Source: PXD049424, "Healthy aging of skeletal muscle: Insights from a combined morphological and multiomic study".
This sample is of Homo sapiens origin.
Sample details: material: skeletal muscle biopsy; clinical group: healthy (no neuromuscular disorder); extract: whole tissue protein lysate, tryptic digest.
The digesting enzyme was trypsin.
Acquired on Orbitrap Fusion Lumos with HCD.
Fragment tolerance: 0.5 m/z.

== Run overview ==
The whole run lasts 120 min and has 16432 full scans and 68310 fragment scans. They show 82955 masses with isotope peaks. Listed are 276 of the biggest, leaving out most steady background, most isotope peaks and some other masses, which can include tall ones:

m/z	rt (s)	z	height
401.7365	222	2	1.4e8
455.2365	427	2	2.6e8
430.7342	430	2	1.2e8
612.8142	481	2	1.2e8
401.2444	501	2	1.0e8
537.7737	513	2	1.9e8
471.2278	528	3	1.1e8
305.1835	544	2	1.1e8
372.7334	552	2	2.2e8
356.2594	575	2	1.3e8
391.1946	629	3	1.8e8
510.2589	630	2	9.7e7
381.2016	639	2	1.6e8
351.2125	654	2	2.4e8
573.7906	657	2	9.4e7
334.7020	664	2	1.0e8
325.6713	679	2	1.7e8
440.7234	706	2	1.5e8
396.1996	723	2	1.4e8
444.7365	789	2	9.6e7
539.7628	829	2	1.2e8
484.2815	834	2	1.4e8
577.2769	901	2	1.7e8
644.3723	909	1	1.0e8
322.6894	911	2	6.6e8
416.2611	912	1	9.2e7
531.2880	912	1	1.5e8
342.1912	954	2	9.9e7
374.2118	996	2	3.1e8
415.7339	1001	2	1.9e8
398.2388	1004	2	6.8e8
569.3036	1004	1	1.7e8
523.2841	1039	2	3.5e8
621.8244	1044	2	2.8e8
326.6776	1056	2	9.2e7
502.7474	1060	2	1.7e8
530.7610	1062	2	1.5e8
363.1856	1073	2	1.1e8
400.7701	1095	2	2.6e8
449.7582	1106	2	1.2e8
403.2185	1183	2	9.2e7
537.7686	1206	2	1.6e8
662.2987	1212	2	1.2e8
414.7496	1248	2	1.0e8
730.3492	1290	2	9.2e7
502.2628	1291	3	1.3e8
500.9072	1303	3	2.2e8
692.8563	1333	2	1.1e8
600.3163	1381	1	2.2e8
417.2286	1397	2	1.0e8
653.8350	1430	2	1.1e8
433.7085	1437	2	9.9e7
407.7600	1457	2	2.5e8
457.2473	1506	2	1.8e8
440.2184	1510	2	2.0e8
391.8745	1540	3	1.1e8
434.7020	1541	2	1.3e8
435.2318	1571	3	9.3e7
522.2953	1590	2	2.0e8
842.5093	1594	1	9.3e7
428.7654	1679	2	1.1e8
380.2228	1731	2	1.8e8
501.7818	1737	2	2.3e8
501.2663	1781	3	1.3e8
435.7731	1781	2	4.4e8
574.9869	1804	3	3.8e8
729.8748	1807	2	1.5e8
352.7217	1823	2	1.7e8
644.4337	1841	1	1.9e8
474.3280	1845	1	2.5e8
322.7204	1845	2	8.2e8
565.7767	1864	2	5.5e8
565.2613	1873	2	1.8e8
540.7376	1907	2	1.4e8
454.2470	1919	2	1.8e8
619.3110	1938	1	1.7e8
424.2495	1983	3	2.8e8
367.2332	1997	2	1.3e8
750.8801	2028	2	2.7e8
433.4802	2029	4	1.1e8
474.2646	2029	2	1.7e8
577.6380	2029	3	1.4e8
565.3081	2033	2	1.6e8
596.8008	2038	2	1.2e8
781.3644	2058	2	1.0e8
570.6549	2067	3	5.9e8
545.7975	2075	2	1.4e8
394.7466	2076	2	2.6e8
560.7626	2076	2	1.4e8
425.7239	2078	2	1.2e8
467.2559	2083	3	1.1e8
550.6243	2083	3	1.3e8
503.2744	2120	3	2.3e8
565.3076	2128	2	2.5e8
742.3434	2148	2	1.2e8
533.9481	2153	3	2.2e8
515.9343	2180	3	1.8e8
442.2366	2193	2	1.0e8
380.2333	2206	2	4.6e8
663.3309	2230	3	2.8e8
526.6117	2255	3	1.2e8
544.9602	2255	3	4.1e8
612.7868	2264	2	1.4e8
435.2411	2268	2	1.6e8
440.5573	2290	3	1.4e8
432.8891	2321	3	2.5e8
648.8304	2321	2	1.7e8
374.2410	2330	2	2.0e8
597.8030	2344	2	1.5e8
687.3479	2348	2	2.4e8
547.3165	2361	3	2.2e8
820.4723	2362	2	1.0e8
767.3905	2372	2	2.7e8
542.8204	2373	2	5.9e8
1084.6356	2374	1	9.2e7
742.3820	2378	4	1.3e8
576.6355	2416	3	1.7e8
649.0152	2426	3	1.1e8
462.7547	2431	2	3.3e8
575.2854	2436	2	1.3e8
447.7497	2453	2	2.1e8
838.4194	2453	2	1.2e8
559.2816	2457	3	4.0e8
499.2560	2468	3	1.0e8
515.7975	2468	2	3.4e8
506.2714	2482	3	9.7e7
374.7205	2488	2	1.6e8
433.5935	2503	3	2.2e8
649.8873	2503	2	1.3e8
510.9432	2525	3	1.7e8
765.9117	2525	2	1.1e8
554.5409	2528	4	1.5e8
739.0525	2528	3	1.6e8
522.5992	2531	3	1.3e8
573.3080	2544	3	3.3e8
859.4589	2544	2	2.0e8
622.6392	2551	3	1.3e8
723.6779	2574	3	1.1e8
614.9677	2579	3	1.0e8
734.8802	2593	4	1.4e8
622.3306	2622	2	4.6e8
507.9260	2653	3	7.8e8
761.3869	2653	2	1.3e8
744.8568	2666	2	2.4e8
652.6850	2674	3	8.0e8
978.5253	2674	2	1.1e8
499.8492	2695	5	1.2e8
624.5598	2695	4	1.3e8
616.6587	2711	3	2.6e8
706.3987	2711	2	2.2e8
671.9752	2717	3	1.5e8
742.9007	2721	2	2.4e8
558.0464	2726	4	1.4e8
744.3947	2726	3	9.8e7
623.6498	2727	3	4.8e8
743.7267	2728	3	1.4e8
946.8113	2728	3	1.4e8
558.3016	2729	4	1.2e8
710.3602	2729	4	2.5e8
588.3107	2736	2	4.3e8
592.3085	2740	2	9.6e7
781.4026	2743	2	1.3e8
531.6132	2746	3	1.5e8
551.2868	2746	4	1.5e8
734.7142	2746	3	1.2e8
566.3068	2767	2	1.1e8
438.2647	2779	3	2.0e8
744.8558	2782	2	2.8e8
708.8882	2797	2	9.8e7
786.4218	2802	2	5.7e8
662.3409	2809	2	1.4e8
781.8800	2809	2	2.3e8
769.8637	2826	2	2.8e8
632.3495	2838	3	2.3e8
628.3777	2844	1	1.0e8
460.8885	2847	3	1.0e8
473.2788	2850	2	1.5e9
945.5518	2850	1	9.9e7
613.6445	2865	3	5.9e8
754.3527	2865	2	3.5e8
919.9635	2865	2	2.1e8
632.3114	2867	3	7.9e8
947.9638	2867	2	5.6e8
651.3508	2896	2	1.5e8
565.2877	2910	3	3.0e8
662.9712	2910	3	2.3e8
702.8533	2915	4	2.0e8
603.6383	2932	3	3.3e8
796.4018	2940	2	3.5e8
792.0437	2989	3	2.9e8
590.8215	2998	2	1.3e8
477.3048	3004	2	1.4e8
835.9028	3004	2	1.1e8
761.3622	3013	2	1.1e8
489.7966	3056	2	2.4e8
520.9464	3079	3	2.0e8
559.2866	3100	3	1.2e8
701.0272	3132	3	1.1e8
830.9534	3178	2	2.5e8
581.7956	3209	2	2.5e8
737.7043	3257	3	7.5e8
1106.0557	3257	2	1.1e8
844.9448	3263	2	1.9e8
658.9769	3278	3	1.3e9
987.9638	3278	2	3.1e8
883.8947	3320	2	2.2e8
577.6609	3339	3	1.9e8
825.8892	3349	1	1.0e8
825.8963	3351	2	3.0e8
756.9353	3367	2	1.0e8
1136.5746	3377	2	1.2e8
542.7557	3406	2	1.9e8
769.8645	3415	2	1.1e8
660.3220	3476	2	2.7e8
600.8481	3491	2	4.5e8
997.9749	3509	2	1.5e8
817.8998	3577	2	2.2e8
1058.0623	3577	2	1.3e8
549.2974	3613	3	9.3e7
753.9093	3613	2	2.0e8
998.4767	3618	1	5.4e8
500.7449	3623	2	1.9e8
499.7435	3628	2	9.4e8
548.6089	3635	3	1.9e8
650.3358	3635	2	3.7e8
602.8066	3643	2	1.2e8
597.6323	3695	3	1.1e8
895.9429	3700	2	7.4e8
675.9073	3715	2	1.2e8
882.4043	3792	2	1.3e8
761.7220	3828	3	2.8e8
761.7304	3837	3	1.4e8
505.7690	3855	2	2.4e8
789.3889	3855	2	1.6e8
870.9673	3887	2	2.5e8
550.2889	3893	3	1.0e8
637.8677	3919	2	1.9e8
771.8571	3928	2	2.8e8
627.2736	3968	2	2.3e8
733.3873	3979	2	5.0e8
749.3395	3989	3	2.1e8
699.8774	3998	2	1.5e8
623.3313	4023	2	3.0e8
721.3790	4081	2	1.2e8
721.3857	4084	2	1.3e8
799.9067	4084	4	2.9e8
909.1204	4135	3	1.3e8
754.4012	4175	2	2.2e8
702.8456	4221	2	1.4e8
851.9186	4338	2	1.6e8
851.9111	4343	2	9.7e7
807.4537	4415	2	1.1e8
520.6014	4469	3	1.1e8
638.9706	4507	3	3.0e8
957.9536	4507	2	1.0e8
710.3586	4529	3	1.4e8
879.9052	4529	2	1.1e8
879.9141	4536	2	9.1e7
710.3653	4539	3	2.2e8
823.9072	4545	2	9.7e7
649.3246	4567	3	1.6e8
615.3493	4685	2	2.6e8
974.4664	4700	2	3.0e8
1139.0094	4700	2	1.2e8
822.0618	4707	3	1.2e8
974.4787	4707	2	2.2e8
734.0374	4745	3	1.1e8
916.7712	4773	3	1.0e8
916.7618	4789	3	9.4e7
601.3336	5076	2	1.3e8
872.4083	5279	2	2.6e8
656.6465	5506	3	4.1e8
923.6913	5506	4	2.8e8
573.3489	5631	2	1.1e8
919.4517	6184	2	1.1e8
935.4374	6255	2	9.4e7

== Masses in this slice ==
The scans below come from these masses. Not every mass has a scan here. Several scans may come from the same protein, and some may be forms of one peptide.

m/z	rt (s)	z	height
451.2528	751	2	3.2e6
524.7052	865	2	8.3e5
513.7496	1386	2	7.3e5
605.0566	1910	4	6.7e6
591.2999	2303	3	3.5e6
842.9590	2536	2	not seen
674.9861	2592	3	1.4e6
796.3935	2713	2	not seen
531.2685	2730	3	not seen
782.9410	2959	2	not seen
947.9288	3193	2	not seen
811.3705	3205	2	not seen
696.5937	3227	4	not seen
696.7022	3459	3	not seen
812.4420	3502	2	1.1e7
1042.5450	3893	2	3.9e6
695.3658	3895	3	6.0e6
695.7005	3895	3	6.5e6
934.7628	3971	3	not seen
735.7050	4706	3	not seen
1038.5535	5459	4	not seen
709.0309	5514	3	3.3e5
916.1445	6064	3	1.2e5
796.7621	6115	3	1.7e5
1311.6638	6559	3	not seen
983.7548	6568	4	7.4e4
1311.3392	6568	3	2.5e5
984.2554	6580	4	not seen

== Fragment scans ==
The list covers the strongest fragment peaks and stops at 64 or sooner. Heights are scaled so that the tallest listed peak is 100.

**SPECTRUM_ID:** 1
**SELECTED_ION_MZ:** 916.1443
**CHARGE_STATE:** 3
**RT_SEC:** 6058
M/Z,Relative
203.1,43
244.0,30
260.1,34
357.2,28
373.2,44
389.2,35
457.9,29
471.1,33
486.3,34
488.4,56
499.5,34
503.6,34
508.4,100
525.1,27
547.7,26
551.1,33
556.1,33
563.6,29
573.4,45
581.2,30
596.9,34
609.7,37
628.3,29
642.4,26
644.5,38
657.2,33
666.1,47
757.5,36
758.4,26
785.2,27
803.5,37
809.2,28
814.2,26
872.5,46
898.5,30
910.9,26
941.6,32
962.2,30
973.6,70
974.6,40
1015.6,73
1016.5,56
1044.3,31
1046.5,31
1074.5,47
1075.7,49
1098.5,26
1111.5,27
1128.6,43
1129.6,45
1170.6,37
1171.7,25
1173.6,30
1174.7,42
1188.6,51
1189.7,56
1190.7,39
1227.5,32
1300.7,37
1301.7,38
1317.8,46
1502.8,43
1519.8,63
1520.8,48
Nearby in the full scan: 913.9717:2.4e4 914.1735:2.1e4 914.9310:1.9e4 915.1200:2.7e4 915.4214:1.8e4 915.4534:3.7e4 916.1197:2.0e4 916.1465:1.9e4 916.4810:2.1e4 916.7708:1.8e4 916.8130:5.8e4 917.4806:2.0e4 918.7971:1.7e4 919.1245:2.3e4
Ion assignments: y2 +IK 260.1; y3 +L 373.2; y4 +I 486.3; y5 +S 573.4; y6 +A 644.5; y7 +L 757.5; y8 +D 872.5; y9 +T 973.6; y10 +T 1074.5; y11 +N 1188.6; y12 +E 1317.8; y14 +CV 1519.8; b9++ 508.4; b10 +L 1128.6; b11 +V 1227.5; b12++ +C 666.1; b24++ 1300.7; b10-NH3 1111.5; a2 203.1; y9 isotope 974.6; y14 isotope 1520.8
Sequence: DDKELQTNALVCVENTTDLASILIK
Probability: 0.90
Protein: Titin (TTN, Q8WZ42)

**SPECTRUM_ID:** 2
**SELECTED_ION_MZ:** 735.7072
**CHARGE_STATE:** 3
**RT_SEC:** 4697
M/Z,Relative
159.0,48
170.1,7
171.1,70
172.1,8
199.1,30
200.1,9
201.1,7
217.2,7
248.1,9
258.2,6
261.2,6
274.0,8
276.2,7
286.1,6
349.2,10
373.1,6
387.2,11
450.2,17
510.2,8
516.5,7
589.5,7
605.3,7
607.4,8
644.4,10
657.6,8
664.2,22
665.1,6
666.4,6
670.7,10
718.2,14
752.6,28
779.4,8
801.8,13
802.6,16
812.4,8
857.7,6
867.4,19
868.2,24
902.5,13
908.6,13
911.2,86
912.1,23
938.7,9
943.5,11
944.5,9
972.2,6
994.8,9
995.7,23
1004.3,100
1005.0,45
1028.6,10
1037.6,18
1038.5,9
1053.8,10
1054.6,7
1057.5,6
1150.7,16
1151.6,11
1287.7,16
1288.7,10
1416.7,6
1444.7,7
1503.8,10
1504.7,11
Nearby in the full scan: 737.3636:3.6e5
Ion assignments: y2 +TK 248.1; y3 +T 349.2; y4 +T 450.2; y7 +CII 779.4; y8 +E 908.6; y9 +E 1037.6; y10 +L 1150.7; y11 +H 1287.7; y11++ 644.4; y12 +E 1416.7; y13 +S 1503.8; y13++ 752.6; y14++ +V 801.8; y15++ +M 867.4; y16++ +S 911.2; y17++ +W 1004.3; y18++ +V 1053.8; b2 +VV 199.1; y9-H2O++ 510.2; a2 171.1; imm. W 159.0; y9 isotope 1038.5; y10 isotope 1151.6; y11 isotope 1288.7; y13 isotope 1504.7
Sequence: VVWSMVSEHLEECIITTTK
Probability: 0.90
Protein: Titin (TTN, Q8WZ42)

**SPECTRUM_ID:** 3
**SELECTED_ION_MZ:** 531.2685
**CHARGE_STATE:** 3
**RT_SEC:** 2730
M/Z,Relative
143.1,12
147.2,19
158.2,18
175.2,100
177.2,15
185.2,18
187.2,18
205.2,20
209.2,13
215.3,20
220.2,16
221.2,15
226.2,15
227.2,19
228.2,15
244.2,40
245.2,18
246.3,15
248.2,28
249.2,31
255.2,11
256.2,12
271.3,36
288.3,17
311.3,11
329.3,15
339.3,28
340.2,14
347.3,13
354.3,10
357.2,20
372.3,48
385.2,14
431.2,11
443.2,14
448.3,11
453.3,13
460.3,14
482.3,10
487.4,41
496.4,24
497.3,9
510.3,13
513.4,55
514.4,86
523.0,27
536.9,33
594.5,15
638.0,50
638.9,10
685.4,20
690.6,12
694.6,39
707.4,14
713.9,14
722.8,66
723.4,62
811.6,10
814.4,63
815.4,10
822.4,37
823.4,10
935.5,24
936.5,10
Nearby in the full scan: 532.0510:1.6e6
Ion assignments: y1 +K 147.2; y3 +TV 347.3; y7 707.4; y7++ 354.3; y8 +D 822.4; y9 +I 935.5; y10++ +H 536.9; y11++ +D 594.5; y12++ +S 638.0; y13++ +I 694.6; y14++ +G 722.8; b2 +FG 205.2; b8++ 443.2; b10-H2O++ 513.4; a2 177.2; b6++ or y3-H2O 329.3; y8 isotope 823.4; y9 isotope 936.5
Sequence: FGISDHIDSACVTVK
Probability: 0.90
Protein: Titin (TTN, Q8WZ42)

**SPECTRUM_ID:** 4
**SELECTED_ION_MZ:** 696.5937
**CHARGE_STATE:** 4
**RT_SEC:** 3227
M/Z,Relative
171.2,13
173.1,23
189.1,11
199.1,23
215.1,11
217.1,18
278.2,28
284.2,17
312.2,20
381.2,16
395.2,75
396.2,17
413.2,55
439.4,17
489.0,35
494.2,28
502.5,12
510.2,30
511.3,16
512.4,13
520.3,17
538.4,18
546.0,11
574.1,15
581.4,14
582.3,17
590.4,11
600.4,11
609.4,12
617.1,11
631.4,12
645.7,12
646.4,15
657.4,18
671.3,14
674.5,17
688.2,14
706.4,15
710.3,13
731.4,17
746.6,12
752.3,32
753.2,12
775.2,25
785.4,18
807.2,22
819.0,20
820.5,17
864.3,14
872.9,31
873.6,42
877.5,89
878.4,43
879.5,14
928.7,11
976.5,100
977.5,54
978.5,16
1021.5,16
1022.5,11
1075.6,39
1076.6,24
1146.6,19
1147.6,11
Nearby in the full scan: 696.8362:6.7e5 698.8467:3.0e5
Ion assignments: y2 +MK 278.2; y4 +LE 520.3; y5 +H 657.4; y6 +Y 820.5; y7 +G 877.5; y7++ 439.4; y8 +V 976.5; y8++ 489.0; y9 +V 1075.6; y9++ 538.4; y10 +A 1146.6; y10++ 574.1; y13++ +GGS 674.5; y14++ +N 731.4; y15++ +S 775.2; y17++ +PV 872.9; y19+++ +HE 671.3; y21+++ +GW 752.3; b2 +ES 217.1; b2-H2O 199.1; b3-H2O 312.2; b4-H2O 413.2; b9-H2O 1021.5; a2 189.1; y7 isotope 878.4; y8 isotope 977.5; b9-H2O isotope 1022.5; y9 isotope 1076.6; y10 isotope 1147.6
Sequence: ESITVGWHEPVSNGGSAVVGYHLEMK
Probability: 0.99
Protein: Titin (TTN, Q8WZ42)

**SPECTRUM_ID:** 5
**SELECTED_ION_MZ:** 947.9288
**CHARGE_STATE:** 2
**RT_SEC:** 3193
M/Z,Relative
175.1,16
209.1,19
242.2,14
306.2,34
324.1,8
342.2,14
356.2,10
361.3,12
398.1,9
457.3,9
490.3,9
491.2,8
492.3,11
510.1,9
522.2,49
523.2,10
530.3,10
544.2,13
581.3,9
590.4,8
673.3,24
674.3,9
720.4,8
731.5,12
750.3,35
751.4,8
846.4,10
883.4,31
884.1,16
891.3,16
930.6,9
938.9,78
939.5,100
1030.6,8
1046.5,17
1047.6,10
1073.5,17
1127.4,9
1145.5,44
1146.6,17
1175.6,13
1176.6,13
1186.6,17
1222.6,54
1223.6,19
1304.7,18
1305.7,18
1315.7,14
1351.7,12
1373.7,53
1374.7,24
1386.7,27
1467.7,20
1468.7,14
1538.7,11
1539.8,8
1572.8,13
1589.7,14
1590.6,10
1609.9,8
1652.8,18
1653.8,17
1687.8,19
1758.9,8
Ion assignments: y1 +R 175.1; y2 +M 306.2; y4 +SE 522.2; y6 +ID 750.3; y10 1222.6; y11 +E 1351.7; b4 544.2; b5 +E 673.3; b7 +PL 883.4; b8 +F 1030.6; b9 +D 1145.5; b11 +ID 1373.7; b13 +SE 1589.7; b3-NH3 398.1; b9-H2O 1127.4; precursor-H2O++ 938.9; y4 isotope 523.2; b5 isotope 674.3; y6 isotope 751.4; b9 isotope 1146.6; y10 isotope 1223.6; b11 isotope 1374.7; b13 isotope 1590.6
Sequence: EREEEPLFDIDSEMR
Probability: 0.99
Protein: Titin (TTN, Q8WZ42)

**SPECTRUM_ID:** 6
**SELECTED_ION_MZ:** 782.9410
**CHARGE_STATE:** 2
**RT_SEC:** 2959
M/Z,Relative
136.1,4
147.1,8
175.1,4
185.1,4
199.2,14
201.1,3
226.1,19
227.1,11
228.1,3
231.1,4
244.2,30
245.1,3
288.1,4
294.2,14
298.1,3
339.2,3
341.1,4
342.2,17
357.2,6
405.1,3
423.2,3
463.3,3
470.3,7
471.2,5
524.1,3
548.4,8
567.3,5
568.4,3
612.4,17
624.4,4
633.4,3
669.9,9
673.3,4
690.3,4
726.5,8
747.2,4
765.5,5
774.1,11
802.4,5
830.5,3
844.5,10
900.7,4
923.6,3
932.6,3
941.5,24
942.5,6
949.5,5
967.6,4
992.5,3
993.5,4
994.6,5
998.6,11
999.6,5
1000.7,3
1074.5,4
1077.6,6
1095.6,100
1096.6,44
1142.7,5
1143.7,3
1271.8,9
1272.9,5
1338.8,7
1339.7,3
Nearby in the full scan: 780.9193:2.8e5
Ion assignments: y1 +K 147.1; y2 +F 294.2; y3 +E 423.2; y5 +PI 633.4; y6 +G 690.3; y8 +PG 844.5; y9 +P 941.5; y10 +G 998.6; y11 +P 1095.6; y11++ 548.4; y12++ +K 612.4; y13 +D 1338.8; y13++ 669.9; y14++ +L 726.5; b3 +ILD 342.2; b4 +K 470.3; b5 +P 567.3; b6 +G 624.4; b10 932.6; b12 +PI 1142.7; b13 +E 1271.8; y6-NH3 673.3; y9-H2O 923.6; y11-H2O 1077.6; a2 199.2; precursor-H2O++ 774.1; y9 isotope 942.5; y10 isotope 999.6; y11 isotope 1096.6; b12 isotope 1143.7; b13 isotope 1272.9; y13 isotope 1339.7
Sequence: ILDKPGPPGGPIEFK
Probability: 0.99
Protein: Titin (TTN, Q8WZ42)

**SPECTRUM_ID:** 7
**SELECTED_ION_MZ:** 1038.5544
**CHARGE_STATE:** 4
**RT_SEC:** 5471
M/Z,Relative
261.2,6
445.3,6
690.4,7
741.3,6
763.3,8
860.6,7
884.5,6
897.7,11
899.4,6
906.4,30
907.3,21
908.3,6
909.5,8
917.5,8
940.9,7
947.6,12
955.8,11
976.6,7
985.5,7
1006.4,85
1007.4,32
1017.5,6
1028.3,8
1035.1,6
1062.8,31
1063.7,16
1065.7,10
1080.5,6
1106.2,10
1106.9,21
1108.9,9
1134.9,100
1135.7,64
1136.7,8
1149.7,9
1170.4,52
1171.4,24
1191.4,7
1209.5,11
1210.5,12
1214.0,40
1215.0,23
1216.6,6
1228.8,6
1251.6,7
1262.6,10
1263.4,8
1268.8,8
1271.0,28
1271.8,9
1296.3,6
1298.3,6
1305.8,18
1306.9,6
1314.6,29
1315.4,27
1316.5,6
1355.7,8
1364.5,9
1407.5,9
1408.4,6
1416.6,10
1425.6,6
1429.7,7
Ion assignments: y17++ 906.4; y18++ +V 955.8; y19++ +T 1006.4; y20++ +I 1062.8; y21++ +S 1106.2; y22++ +G 1134.9; y23++ +A 1170.4; y24++ +S 1214.0; y25++ +N 1271.0; y26++ +S 1314.6; b9 917.5; b10 +Y 1080.5; b11 +E 1209.5; b13 +LC 1425.6; b7-H2O 741.3; b9-H2O 899.4; b13-H2O 1407.5; b24-H2O++ 1210.5; b13-H2O isotope 1408.4
Sequence: EASKEDVGTYELCVSNSAGSITVPITIIVLDRPGPPGPIR
Probability: 0.90
Protein: Titin (TTN, Q8WZ42)

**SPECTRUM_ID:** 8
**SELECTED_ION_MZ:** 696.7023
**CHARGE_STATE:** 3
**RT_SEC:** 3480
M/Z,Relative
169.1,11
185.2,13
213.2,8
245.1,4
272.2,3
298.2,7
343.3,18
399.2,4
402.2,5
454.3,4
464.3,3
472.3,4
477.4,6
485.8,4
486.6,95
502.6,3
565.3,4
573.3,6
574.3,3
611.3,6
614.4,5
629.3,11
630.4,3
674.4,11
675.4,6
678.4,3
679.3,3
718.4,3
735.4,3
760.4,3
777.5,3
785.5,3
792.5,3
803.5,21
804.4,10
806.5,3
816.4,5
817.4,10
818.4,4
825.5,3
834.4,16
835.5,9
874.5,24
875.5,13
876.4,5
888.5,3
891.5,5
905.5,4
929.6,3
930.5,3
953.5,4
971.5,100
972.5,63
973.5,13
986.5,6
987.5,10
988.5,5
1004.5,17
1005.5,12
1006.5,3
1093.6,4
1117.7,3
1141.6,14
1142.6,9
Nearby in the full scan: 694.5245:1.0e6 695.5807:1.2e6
Ion assignments: y3 +PVK 343.3; y4 +E 472.3; y5 +T 573.3; y6 +T 674.4; y7 +E 803.5; y8 +A 874.5; y9 +P 971.5; y9++ 486.6; y11 +GL 1141.6; b2 +VL 213.2; b6 614.4; b7 +Y 777.5; b8 +G 834.4; b10 +IG 1004.5; b11 +L 1117.7; y4-H2O 454.3; y7-H2O 785.5; y9-H2O 953.5; b7-NH3 760.4; b8-H2O 816.4; b8-NH3 817.4; b10-NH3 987.5; a2 185.2; a8 806.5; y6 isotope 675.4; y7 isotope 804.4; b8-NH3 isotope 818.4; b8 isotope 835.5; y8 isotope 875.5; y9 isotope 972.5; b10-NH3 isotope 988.5; b10 isotope 1005.5; y11 isotope 1142.6
Sequence: VLASNEYGIGLPAETTEPVK
Probability: 0.99
Protein: Titin (TTN, Q8WZ42)

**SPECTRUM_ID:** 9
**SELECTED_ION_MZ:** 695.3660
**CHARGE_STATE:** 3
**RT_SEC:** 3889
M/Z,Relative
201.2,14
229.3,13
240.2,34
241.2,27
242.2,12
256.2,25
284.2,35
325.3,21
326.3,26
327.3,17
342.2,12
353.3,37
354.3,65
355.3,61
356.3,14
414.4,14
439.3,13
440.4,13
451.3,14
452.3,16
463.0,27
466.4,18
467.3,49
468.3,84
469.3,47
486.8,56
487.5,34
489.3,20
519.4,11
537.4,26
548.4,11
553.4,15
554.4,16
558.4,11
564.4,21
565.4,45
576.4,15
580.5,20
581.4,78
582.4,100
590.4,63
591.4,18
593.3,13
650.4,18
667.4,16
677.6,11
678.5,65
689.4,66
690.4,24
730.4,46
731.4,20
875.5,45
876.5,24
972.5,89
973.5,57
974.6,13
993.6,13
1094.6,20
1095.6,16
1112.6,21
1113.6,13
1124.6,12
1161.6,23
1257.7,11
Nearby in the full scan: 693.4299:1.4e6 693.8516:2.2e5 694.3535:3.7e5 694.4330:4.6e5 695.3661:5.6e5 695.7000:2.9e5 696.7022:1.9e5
Ion assignments: y4 489.3; y5 +T 590.4; y6 +V 689.4; y7 +W 875.5; y8 +P 972.5; y8++ 486.8; y9++ +T 537.4; y11 +PS 1257.7; b5 576.4; b7 +PG 730.4; b9++ +PP 463.0; b11 +ST 1112.6; b5-H2O 558.4; b11-H2O 1094.6; y5 isotope 591.4; y6 isotope 690.4; b7 isotope 731.4; y7 isotope 876.5; y8 isotope 973.5; b11-H2O isotope 1095.6; b11 isotope 1113.6
Sequence: LPYTTPGPPSTPWVTNVTR
Probability: 0.99
Protein: Titin (TTN, Q8WZ42)

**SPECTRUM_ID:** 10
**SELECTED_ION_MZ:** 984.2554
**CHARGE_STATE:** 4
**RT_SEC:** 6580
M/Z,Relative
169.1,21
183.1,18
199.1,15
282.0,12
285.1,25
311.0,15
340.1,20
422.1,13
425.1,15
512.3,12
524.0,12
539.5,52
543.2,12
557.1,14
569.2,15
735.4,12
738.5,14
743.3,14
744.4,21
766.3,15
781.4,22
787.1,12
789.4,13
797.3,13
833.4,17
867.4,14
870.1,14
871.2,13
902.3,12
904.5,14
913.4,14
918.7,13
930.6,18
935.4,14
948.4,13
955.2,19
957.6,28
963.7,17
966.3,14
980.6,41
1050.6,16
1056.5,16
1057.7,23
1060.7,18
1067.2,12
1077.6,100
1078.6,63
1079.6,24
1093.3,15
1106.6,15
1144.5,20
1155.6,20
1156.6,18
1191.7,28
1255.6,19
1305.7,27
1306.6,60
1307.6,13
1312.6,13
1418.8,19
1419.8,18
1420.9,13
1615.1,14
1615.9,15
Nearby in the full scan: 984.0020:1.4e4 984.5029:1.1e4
Ion assignments: y6 738.5; y7 +E 867.4; y8 +L 980.6; y9 +P 1077.6; y9++ 539.5; y11 +DL 1305.7; y12 +I 1418.8; b3 +NAV 285.1; b8 743.3; b11 +PSE 1056.5; b2-NH3 169.1; b12 or y21++ 1155.6; y9 isotope 1078.6; y12 isotope 1419.8
Sequence: NAVGSISNPSEVVGPITCIDSYGGPVIDLPLEYTEVVK as its M+2 isotope
Probability: 0.75
Next best: NAVGSISN[+0.9840]PSEVVGPITCIDSYGGPVIDLPLEYTEVVK as its M+1 isotope - 0.15
Protein: Titin (TTN, Q8WZ42)

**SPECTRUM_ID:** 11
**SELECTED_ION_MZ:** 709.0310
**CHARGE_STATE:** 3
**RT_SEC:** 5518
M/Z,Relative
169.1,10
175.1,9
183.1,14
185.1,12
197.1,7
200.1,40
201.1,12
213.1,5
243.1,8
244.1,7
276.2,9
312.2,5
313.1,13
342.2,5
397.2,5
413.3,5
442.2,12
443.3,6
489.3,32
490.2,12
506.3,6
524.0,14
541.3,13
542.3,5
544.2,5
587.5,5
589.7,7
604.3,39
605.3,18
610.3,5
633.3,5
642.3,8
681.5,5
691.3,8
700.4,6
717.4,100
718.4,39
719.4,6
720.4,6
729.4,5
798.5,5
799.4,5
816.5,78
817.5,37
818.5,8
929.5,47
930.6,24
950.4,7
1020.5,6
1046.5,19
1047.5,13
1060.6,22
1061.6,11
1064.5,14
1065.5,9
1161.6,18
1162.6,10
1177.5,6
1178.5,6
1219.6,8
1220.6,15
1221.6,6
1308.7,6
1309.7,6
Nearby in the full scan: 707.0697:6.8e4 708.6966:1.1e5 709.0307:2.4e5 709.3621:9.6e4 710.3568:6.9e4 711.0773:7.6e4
Ion assignments: y1 +R 175.1; y2 +T 276.2; y4 +N[+0.9840]V 490.2; y5 +D 605.3; y6 +I 718.4; y7 +V 817.5; y8 +L 930.6; y11 +FTM 1309.7; b2 +AQ 200.1; b3 +I 313.1; b4 +E 442.2; b5 +V 541.3; b6 +T 642.3; b7 +S 729.4; b8 +S 816.5; b10 +FT 1064.5; b12 +ML 1308.7; y6-H2O 700.4; b2-NH3 183.1; b8-H2O 798.5; b10-H2O 1046.5; b10-H2O++ 524.0; b11-H2O 1177.5; b5 isotope 542.3; y6 isotope 719.4; b10-H2O isotope 1047.5; b10 isotope 1065.5
Sequence: AQIEVTSSFTMLVIDN[+0.9840]VTR
Probability: 0.45
Next best: AQIEVTSSFTMLVIDNVTR as its M+1 isotope - 0.25; other - 0.30
Protein: Titin (TTN, Q8WZ42), if the peptide is right

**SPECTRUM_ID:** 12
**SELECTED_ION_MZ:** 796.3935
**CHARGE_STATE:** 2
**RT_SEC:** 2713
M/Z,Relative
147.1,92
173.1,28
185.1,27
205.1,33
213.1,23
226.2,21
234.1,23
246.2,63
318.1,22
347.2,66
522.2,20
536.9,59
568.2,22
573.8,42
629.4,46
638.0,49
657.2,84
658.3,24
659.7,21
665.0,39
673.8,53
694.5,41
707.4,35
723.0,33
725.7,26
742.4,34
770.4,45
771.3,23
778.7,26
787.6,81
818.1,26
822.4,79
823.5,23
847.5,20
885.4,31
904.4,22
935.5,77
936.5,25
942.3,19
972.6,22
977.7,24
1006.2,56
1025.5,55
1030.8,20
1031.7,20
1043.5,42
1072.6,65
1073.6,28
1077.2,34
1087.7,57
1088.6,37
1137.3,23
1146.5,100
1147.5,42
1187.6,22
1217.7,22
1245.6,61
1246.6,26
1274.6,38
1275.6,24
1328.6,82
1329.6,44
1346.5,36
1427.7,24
The same neutral mass as scan 3, in a different charge state and at about the same time. Shared peaks include that scan's y3, y7, y8, y9, y10++, y12++, y13++ and y14++.
Ion assignments: y1 +K 147.1; y2 +V 246.2; y3 +T 347.2; y7 707.4; y8 +D 822.4; y9 +I 935.5; y10 +H 1072.6; y10++ 536.9; y11 +D 1187.6; y12 +S 1274.6; y12++ 638.0; y13++ +I 694.5; y14++ +G 723.0; b2 +FG 205.1; b3 +I 318.1; b6 +SDH 657.2; b7 +I 770.4; b8 +D 885.4; b9 +S 972.6; b10 +A 1043.5; b10++ 522.2; b11 +C 1146.5; b11++ 573.8; b12 +V 1245.6; b13 +T 1346.5; b13++ 673.8; b10-H2O 1025.5; b13-H2O 1328.6; y14-NH3 or b14-H2O 1427.7; precursor-H2O++ 787.6; b6 isotope 658.3; b7 isotope 771.3; y8 isotope 823.5; y9 isotope 936.5; y10 isotope 1073.6; b11 isotope 1147.5; b12 isotope 1246.6; y12 isotope 1275.6; b13-H2O isotope 1329.6
Sequence: FGISDHIDSACVTVK
Probability: 0.90
Protein: Titin (TTN, Q8WZ42)

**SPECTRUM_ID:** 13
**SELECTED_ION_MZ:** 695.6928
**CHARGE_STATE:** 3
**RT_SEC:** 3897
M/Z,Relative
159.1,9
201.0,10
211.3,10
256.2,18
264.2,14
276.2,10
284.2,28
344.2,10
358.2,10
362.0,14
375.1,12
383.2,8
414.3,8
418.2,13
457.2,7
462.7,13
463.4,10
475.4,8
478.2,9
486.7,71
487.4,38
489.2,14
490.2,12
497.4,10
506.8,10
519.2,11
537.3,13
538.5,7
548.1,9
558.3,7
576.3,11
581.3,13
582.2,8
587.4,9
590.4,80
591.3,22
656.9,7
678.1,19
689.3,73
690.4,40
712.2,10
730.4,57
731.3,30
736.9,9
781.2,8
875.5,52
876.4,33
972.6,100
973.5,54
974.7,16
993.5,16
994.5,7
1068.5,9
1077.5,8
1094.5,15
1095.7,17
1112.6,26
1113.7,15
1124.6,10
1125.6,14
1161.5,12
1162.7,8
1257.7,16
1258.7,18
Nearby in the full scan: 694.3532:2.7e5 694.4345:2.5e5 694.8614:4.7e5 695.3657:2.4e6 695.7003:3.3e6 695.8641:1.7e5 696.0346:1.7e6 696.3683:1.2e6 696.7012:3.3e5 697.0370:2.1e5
Ion assignments: y2 +TR 276.2; y5 +TN[+0.9840]V 591.3; y6 +V 690.4; y7 +W 876.4; y8 +P 973.5; y8++ 487.4; y10 +ST 1161.5; y10++ 581.3; y11 +P 1258.7; b2 +LP 211.3; b4 +YT 475.4; b5 +T 576.3; b7 +PG 730.4; b9++ +PP 462.7; b11 +ST 1112.6; b4-H2O 457.2; b5-H2O 558.3; b10-H2O 993.5; b10-H2O++ 497.4; b11-H2O 1094.5; imm. W 159.1; b7 isotope 731.3; y8 isotope 974.7; b10-H2O isotope 994.5; b11 isotope 1113.7; y10 isotope 1162.7
Sequence: LPYTTPGPPSTPWVTN[+0.9840]VTR
Probability: 0.25
Next best: LPYTTPGPPSTPWVTNVTR as its M+1 isotope - 0.05; other - 0.70
Protein: Titin (TTN, Q8WZ42), if the peptide is right

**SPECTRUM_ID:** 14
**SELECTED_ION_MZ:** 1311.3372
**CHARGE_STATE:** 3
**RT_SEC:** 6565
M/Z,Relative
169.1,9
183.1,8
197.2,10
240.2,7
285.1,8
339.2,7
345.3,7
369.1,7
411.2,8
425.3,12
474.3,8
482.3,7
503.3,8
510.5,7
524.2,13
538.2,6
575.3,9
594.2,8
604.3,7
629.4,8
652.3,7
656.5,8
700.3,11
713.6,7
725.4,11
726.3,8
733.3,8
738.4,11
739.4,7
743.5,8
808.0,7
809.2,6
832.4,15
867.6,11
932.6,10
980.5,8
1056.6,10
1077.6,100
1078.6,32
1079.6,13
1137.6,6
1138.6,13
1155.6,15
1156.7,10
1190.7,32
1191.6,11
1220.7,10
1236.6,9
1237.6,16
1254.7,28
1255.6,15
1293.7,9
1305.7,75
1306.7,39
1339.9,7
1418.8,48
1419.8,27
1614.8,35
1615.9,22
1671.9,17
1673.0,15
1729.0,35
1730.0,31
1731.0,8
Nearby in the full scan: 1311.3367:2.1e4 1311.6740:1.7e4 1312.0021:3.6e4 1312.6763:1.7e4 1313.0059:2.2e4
Ion assignments: y3 +VVK 345.3; y4 +E 474.3; y5 +T 575.3; y6 +Y 738.4; y7 +E 867.6; y8 +L 980.5; y9 +P 1077.6; y10 +L 1190.7; y11 +D 1305.7; y12 +I 1418.8; y14 +PV 1614.8; y14++ 808.0; y15 +G 1671.9; y16 +G 1729.0; y25++ 1339.9; b3 +NAV 285.1; b7 629.4; b8 +N 743.5; b11 +PSE 1056.6; b13 +VV 1254.7; b14++ +G 656.5; b2-NH3 169.1; b5-H2O 411.2; b6-H2O 524.2; b8-H2O 725.4; b12-H2O 1137.6; b12-NH3 1138.6; b13-H2O 1236.6; b13-NH3 1237.6; b14-H2O 1293.7; b12 or y21++ 1155.6; y6 isotope 739.4; y9 isotope 1078.6; y10 isotope 1191.6; b13 isotope 1255.6; y11 isotope 1306.7; y12 isotope 1419.8; y14 isotope 1615.9; y15 isotope 1673.0
Sequence: NAVGSISNPSEVVGPITCIDSYGGPVIDLPLEYTEVVK
Probability: 0.90
Protein: Titin (TTN, Q8WZ42)

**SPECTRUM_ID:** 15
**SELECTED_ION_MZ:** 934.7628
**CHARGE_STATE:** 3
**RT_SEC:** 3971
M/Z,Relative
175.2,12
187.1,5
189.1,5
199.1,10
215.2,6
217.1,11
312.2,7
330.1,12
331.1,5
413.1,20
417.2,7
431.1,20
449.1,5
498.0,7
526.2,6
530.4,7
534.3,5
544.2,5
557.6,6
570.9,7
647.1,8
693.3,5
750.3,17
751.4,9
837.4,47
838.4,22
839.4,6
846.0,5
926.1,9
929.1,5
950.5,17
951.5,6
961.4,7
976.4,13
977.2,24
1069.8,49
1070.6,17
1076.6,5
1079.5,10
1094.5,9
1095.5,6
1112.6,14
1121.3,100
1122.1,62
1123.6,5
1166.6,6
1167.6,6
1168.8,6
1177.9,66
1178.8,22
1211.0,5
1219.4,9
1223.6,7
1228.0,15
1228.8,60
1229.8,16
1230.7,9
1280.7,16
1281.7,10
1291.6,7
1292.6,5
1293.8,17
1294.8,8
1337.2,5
Ion assignments: y1 +R 175.2; y3 +IE 417.2; y4 +I 530.4; y5 +Y 693.3; y6 +G 750.3; y7 +S 837.4; y8 +I 950.5; y9 +E 1079.5; y10 +S 1166.6; y11 +G 1223.6; y12 +G 1280.7; y18++ 976.4; y19++ +W 1069.8; y20++ +C 1121.3; y21++ +L 1177.9; y22++ +T 1228.0; y23++ +M 1293.8; y24++ +S 1337.2; b2 +ES 217.1; b4 +MT 449.1; b9 1094.5; y16-H2O++ 846.0; b2-H2O 199.1; b3-H2O 330.1; b4-H2O 431.1; b5-H2O 544.2; a2 189.1; a5 534.3; y6 isotope 751.4; y7 isotope 838.4; y8 isotope 951.5; b9 isotope 1095.5; y10 isotope 1167.6; y12 isotope 1281.7
Sequence: ESMTLCWSRPESDGGSEISGYIIER
Probability: 0.90
Protein: Titin (TTN, Q8WZ42)

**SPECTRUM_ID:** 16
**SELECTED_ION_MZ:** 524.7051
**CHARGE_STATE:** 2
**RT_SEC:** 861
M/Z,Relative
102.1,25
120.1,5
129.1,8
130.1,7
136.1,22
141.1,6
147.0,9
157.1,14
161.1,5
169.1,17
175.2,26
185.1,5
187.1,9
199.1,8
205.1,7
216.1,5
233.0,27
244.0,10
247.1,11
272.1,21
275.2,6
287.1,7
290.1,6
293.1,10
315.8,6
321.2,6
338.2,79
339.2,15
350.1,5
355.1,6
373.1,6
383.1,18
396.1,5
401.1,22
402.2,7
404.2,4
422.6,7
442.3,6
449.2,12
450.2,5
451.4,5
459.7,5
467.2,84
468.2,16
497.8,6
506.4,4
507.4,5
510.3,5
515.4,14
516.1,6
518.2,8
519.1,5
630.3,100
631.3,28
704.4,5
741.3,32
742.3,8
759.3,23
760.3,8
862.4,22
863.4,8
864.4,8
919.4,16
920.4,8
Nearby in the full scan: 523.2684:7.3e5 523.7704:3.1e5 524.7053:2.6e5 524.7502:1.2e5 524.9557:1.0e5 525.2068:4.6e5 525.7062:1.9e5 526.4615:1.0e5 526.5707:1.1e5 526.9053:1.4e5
Ion assignments: y1 +R 175.2; y2 +Y 338.2; y3 +E 467.2; y4 +Y 630.3; y4++ 315.8; y5 +E 759.3; y6 +C 862.4; y7 +G 919.4; b2 +EG 187.1; b3 +C 290.1; y1-H2O 157.1; y2-NH3 321.2; y3-H2O 449.2; y5-H2O 741.3; b2-H2O 169.1; b3-H2O 272.1; b4-H2O 401.1; a1 102.1; imm. Y 136.1; b4-H2O isotope 402.2; y3 isotope 468.2; y4 isotope 631.3; y5 isotope 760.3; y6 isotope 863.4; y7 isotope 920.4
Sequence: EGCEYEYR
Probability: 0.90
Protein: Titin (TTN, Q8WZ42)

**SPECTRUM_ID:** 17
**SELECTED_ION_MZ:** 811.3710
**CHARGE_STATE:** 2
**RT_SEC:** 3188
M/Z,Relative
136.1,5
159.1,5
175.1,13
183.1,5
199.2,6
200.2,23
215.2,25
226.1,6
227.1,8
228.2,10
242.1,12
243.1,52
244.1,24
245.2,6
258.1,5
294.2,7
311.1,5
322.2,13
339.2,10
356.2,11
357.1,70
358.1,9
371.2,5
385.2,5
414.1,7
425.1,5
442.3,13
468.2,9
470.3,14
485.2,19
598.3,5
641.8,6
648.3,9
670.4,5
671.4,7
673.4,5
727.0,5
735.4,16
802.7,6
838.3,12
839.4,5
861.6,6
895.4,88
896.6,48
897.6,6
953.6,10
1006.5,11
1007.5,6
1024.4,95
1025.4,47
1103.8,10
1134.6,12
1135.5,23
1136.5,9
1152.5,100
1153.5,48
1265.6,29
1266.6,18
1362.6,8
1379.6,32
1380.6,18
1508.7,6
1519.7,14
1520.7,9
Ion assignments: y1 +R 175.1; y2 +F 322.2; y3 +Y 485.2; y4 +Y 648.3; y5 +S 735.4; y6 +C 838.3; y7 +G 895.4; y8 +E 1024.4; y9 +Q 1152.5; y10 +L 1265.6; y11 +N 1379.6; y12 +E 1508.7; b2 +IE 243.1; b3 +N 357.1; b4 +L 470.3; b5 +Q 598.3; y3-NH3 468.2; y8-H2O 1006.5; y9-H2O 1134.6; y9-NH3 1135.5; y11-NH3 1362.6; b2-NH3 226.1; b3-H2O 339.2; a2 215.2; a4 442.3; imm. Y 136.1; b3 isotope 358.1; y6 isotope 839.4; y7 isotope 896.6; y8 isotope 1025.4; y9-NH3 isotope 1136.5; y9 isotope 1153.5; y10 isotope 1266.6; y11 isotope 1380.6
Sequence: IENLQEGCSYYFR
Probability: 0.90
Protein: Titin (TTN, Q8WZ42)

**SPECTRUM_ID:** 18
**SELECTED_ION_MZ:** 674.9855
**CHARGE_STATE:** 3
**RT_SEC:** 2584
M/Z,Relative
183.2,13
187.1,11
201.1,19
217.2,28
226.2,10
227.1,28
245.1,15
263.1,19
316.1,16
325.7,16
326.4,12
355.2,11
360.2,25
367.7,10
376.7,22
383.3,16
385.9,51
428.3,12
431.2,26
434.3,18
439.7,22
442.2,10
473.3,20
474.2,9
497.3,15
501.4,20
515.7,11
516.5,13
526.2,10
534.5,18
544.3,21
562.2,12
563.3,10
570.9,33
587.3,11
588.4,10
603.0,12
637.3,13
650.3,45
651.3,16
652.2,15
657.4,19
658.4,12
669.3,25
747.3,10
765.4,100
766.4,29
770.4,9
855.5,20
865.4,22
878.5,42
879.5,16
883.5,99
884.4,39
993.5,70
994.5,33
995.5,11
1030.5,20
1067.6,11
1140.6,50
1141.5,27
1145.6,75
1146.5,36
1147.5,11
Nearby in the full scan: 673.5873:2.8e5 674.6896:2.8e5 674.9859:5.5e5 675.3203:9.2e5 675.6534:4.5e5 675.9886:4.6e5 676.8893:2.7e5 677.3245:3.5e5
Relative to scan 5, this peptide measures about 128.09 Da heavier. Shared peaks include scan 5's b4, b7, b8 and b9. Shifted by that mass: scan 5's y2 to 434.3 (y3 here), y4 to 650.3 (y5 here), y6 to 878.5 (y7 here).
Ion assignments: y3 +MRK 434.3; y5 +SE 650.3; y5++ 325.7; y6 +D 765.4; y6++ 383.3; y7 +I 878.5; y8 +D 993.5; y8++ 497.3; y9 +F 1140.6; y9++ 570.9; b4 544.3; b6 +EP 770.4; b6++ 385.9; b7 +L 883.5; b7++ 442.2; b8 +F 1030.5; b8++ 515.7; b9 +D 1145.6; b4-H2O 526.2; b7-H2O 865.4; a7 855.5; precursor-H2O+++ 669.3; y5 isotope 651.3; y6 isotope 766.4; y7 isotope 879.5; b7 isotope 884.4; y8 isotope 994.5; y9 isotope 1141.5; b9 isotope 1146.5
Sequence: EREEEPLFDIDSEMRK
Probability: 0.99
Protein: Titin (TTN, Q8WZ42)

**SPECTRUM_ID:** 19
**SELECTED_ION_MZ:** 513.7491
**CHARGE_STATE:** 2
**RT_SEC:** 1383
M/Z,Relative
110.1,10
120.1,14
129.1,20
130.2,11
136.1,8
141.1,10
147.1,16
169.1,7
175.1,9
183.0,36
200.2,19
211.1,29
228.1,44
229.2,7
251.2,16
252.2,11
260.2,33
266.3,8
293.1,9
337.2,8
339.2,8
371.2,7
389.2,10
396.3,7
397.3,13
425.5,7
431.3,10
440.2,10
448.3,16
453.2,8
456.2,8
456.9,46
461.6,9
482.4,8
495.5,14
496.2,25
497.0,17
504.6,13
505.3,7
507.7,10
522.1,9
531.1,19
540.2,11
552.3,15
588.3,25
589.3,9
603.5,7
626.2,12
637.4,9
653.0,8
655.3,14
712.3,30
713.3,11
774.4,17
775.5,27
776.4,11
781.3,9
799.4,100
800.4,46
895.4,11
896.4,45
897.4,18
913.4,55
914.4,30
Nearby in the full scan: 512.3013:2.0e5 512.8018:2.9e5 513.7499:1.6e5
Ion assignments: y1 +K 147.1; y2 +L 260.2; y3 +E 389.2; y4 +Y 552.3; y5 +C 655.3; y6 +G 712.3; y7 +S 799.4; y8 +N 913.4; b2 +LN 228.1; y1-H2O 129.1; y3-H2O 371.2; y8-H2O 895.4; y8-NH3 896.4; b2-NH3 211.1; a2 200.2; imm. Y 136.1; y6 isotope 713.3; y7 isotope 800.4; y8-NH3 isotope 897.4; y8 isotope 914.4
Sequence: LNSGCYELK
Probability: 0.90
Protein: Titin (TTN, Q8WZ42)

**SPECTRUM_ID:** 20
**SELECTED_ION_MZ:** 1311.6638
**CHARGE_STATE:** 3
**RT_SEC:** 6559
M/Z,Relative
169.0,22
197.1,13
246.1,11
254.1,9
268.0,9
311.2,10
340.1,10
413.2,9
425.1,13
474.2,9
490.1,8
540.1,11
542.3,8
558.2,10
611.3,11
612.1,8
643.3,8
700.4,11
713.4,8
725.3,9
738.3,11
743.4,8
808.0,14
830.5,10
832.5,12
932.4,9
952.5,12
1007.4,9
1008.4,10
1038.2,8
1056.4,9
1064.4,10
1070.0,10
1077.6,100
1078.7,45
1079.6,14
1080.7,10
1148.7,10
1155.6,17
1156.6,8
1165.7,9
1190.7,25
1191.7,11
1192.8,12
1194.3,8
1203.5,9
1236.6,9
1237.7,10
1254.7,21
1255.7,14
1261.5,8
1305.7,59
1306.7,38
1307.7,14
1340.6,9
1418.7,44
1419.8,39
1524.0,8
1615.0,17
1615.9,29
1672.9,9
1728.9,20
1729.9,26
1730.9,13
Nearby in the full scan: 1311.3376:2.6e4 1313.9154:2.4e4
Ion assignments: y2 +VK 246.1; y4 +EV 474.2; y6 +YT 738.3; y9 +PLE 1077.6; y10 +L 1190.7; y11 +D 1305.7; y12 +I 1418.7; y14 +PV 1615.0; y14++ 808.0; y16 +GG 1728.9; b6 542.3; b8 +SN 743.4; b13 1254.7; b34++ 1729.9; b2-NH3 169.0; b7-H2O 611.3; b13-H2O 1236.6; b13-NH3 1237.7; b12 or y21++ 1155.6; y9 isotope 1078.7; y10 isotope 1191.7; b13 isotope 1255.7; y11 isotope 1306.7; y12 isotope 1419.8
Sequence: NAVGSISNPSEVVGPITCIDSYGGPVIDLPLEYTEVVK as its M+1 isotope
Probability: 0.90
Protein: Titin (TTN, Q8WZ42)

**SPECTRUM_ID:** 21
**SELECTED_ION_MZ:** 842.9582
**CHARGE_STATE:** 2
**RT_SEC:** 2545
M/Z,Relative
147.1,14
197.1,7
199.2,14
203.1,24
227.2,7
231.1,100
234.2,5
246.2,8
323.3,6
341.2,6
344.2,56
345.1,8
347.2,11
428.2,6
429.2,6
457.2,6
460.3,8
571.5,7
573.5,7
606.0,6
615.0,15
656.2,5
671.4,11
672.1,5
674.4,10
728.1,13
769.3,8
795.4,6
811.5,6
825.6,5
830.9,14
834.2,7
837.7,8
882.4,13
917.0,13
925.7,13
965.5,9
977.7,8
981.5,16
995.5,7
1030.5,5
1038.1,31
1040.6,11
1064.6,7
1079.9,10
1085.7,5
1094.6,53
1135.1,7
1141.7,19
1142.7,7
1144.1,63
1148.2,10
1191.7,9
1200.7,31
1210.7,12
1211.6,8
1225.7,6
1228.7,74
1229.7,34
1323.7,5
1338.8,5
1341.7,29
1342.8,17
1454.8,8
Ion assignments: y1 +K 147.1; y2 +V 246.2; y3 +T 347.2; y4 +L 460.3; y5 +L 573.5; y6 +T 674.4; y7 +H 811.5; y8 +N 925.7; y9 +D 1040.6; y10 +T 1141.7; y10++ 571.5; y11 +S 1228.7; y11++ 615.0; y12 +I 1341.7; y12++ 671.4; y13 +I 1454.8; y13++ 728.1; b2 +TE 231.1; b3 +I 344.2; b4 +I 457.2; b11 1225.7; b12 +L 1338.8; y11-H2O 1210.7; y11-H2O++ 606.0; y12-H2O 1323.7; a2 203.1; y10 isotope 1142.7; y11 isotope 1229.7; y12 isotope 1342.8
Sequence: TEIISTDNHTLLTVK
Probability: 0.99
Protein: Titin (TTN, Q8WZ42)

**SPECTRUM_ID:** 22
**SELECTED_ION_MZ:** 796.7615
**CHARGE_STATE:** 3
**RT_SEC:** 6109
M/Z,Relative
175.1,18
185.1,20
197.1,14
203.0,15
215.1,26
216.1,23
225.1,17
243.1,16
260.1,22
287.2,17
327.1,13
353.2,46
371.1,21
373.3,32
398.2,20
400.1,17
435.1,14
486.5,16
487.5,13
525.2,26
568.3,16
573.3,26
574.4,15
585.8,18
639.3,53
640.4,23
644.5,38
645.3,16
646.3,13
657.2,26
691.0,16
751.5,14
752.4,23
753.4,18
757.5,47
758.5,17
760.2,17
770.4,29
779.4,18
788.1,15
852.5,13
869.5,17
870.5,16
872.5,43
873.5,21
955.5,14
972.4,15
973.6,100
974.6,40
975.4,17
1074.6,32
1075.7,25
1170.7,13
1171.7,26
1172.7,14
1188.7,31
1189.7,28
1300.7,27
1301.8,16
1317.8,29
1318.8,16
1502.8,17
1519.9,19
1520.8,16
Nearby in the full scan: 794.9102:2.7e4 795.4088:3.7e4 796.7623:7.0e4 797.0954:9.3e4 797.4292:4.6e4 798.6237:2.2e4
Compared with scan 1, the neutral mass is about 358.15 Da lighter. The peaks in common include that scan's y6, y7, y8, y9, y10, y11, y12 and y14. Moved by the same mass: that scan's b10 to 770.4 (b7 here), b11 to 869.5 (b8 here).
Ion assignments: y2 +IK 260.1; y3 +L 373.3; y4 +I 486.5; y5 +S 573.3; y5++ 287.2; y6 +A 644.5; y7 +L 757.5; y8 +D 872.5; y9 +T 973.6; y10 +T 1074.6; y11 +N 1188.7; y12 +E 1317.8; y14 +CV 1519.9; b2 +EL 243.1; b3 +Q 371.1; b6 +TNA 657.2; b7 +L 770.4; b8 +V 869.5; b9 +C 972.4; y11-H2O 1170.7; y11-H2O++ 585.8; y12-NH3 1300.7; y14-H2O++ 751.5; b2-H2O 225.1; b3-H2O 353.2; b5-H2O 568.3; b6-H2O 639.3; b7-H2O 752.4; b8-NH3 852.5; a2 215.1; b9-NH3 or y9-H2O 955.5; b6-H2O isotope 640.4; y6 isotope 645.3; y7 isotope 758.5; y8 isotope 873.5; y9 isotope 974.6; y10 isotope 1075.7; y11 isotope 1189.7; y12-NH3 isotope 1301.8; y12 isotope 1318.8; y14 isotope 1520.8
Sequence: ELQTNALVCVENTTDLASILIK
Probability: 0.90
Protein: Titin (TTN, Q8WZ42)

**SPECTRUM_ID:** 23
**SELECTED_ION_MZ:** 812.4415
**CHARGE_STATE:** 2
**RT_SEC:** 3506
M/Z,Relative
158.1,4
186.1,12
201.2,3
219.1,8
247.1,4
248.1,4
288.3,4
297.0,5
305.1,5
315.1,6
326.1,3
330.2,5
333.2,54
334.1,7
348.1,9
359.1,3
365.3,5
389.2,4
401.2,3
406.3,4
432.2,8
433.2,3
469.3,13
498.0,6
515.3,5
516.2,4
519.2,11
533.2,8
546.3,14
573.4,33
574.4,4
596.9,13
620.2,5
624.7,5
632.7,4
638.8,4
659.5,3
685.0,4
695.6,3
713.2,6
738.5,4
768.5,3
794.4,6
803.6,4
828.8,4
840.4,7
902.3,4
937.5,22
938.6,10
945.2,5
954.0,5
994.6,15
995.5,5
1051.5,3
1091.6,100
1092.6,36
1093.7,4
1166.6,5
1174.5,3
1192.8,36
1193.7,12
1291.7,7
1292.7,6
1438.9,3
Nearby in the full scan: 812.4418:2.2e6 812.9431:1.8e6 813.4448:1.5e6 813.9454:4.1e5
Ion assignments: y2 +TK 248.1; y5 +PEV 573.4; y8 +PGI 840.4; y9 +P 937.5; y9++ 469.3; y10 +G 994.6; y11 +P 1091.6; y11++ 546.3; y12 +T 1192.8; y12++ 596.9; y13 +V 1291.7; y14 +F 1438.9; b2 +NA 186.1; b3 +F 333.2; b4 +V 432.2; b5 +T 533.2; b11 1051.5; y3-NH3 330.2; b3-H2O 315.1; b5-H2O 515.3; a2 158.1; a3 305.1; precursor-H2O++ 803.6; b4 isotope 433.2; y5 isotope 574.4; y9 isotope 938.6; y10 isotope 995.5; y11 isotope 1092.6; y12 isotope 1193.7; y13 isotope 1292.7
Sequence: NAFVTPGPPGIPEVTK
Probability: 0.99
Protein: Titin (TTN, Q8WZ42)

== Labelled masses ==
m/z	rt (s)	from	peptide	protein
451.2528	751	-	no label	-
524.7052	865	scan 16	EGCEYEYR	TTN
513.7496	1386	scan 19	LNSGCYELK	TTN
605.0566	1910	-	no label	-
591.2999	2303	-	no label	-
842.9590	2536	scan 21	TEIISTDNHTLLTVK	TTN
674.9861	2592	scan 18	EREEEPLFDIDSEMRK	TTN
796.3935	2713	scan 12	FGISDHIDSACVTVK	TTN
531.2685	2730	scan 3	FGISDHIDSACVTVK	TTN
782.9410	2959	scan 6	ILDKPGPPGGPIEFK	TTN
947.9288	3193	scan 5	EREEEPLFDIDSEMR	TTN
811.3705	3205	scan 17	IENLQEGCSYYFR	TTN
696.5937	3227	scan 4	ESITVGWHEPVSNGGSAVVGYHLEMK	TTN
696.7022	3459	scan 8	VLASNEYGIGLPAETTEPVK	TTN
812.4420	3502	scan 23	NAFVTPGPPGIPEVTK	TTN
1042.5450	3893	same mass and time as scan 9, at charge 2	LPYTTPGPPSTPWVTNVTR	TTN
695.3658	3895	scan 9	LPYTTPGPPSTPWVTNVTR	TTN
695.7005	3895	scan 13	LPYTTPGPPSTPWVTN[+0.9840]VTR (only a guess)	TTN, if the peptide is right
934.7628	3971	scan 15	ESMTLCWSRPESDGGSEISGYIIER	TTN
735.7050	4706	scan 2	VVWSMVSEHLEECIITTTK	TTN
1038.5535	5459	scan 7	EASKEDVGTYELCVSNSAGSITVPITIIVLDRPGPPGPIR	TTN
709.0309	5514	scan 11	AQIEVTSSFTMLVIDN[+0.9840]VTR (only a guess)	TTN, if the peptide is right
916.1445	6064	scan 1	DDKELQTNALVCVENTTDLASILIK	TTN
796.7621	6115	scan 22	ELQTNALVCVENTTDLASILIK	TTN
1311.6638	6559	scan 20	NAVGSISNPSEVVGPITCIDSYGGPVIDLPLEYTEVVK as its M+1 isotope	TTN
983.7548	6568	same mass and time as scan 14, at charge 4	NAVGSISNPSEVVGPITCIDSYGGPVIDLPLEYTEVVK	TTN
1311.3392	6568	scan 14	NAVGSISNPSEVVGPITCIDSYGGPVIDLPLEYTEVVK	TTN
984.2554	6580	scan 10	NAVGSISNPSEVVGPITCIDSYGGPVIDLPLEYTEVVK as its M+2 isotope (uncertain)	TTN

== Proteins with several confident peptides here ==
- Scans 1, 2, 3, 4, 5, 6, 7, 8, 9, 10, 12, 14, 15, 16, 17, 18, 19, 20, 21, 22 and 23: 18 peptides of Titin (TTN, Q8WZ42). These scans cover residues 26186-26218, 26383-26422, 26763-26777, 26924-26948, 26976-26983, 27106-27121, 27577-27636, 27773-27810, 27836-27860, 27865-27873, 27889-27903, 27938-27956 and 27988-28003 of its 34350 residues. Scans 11 and 13 may belong here too.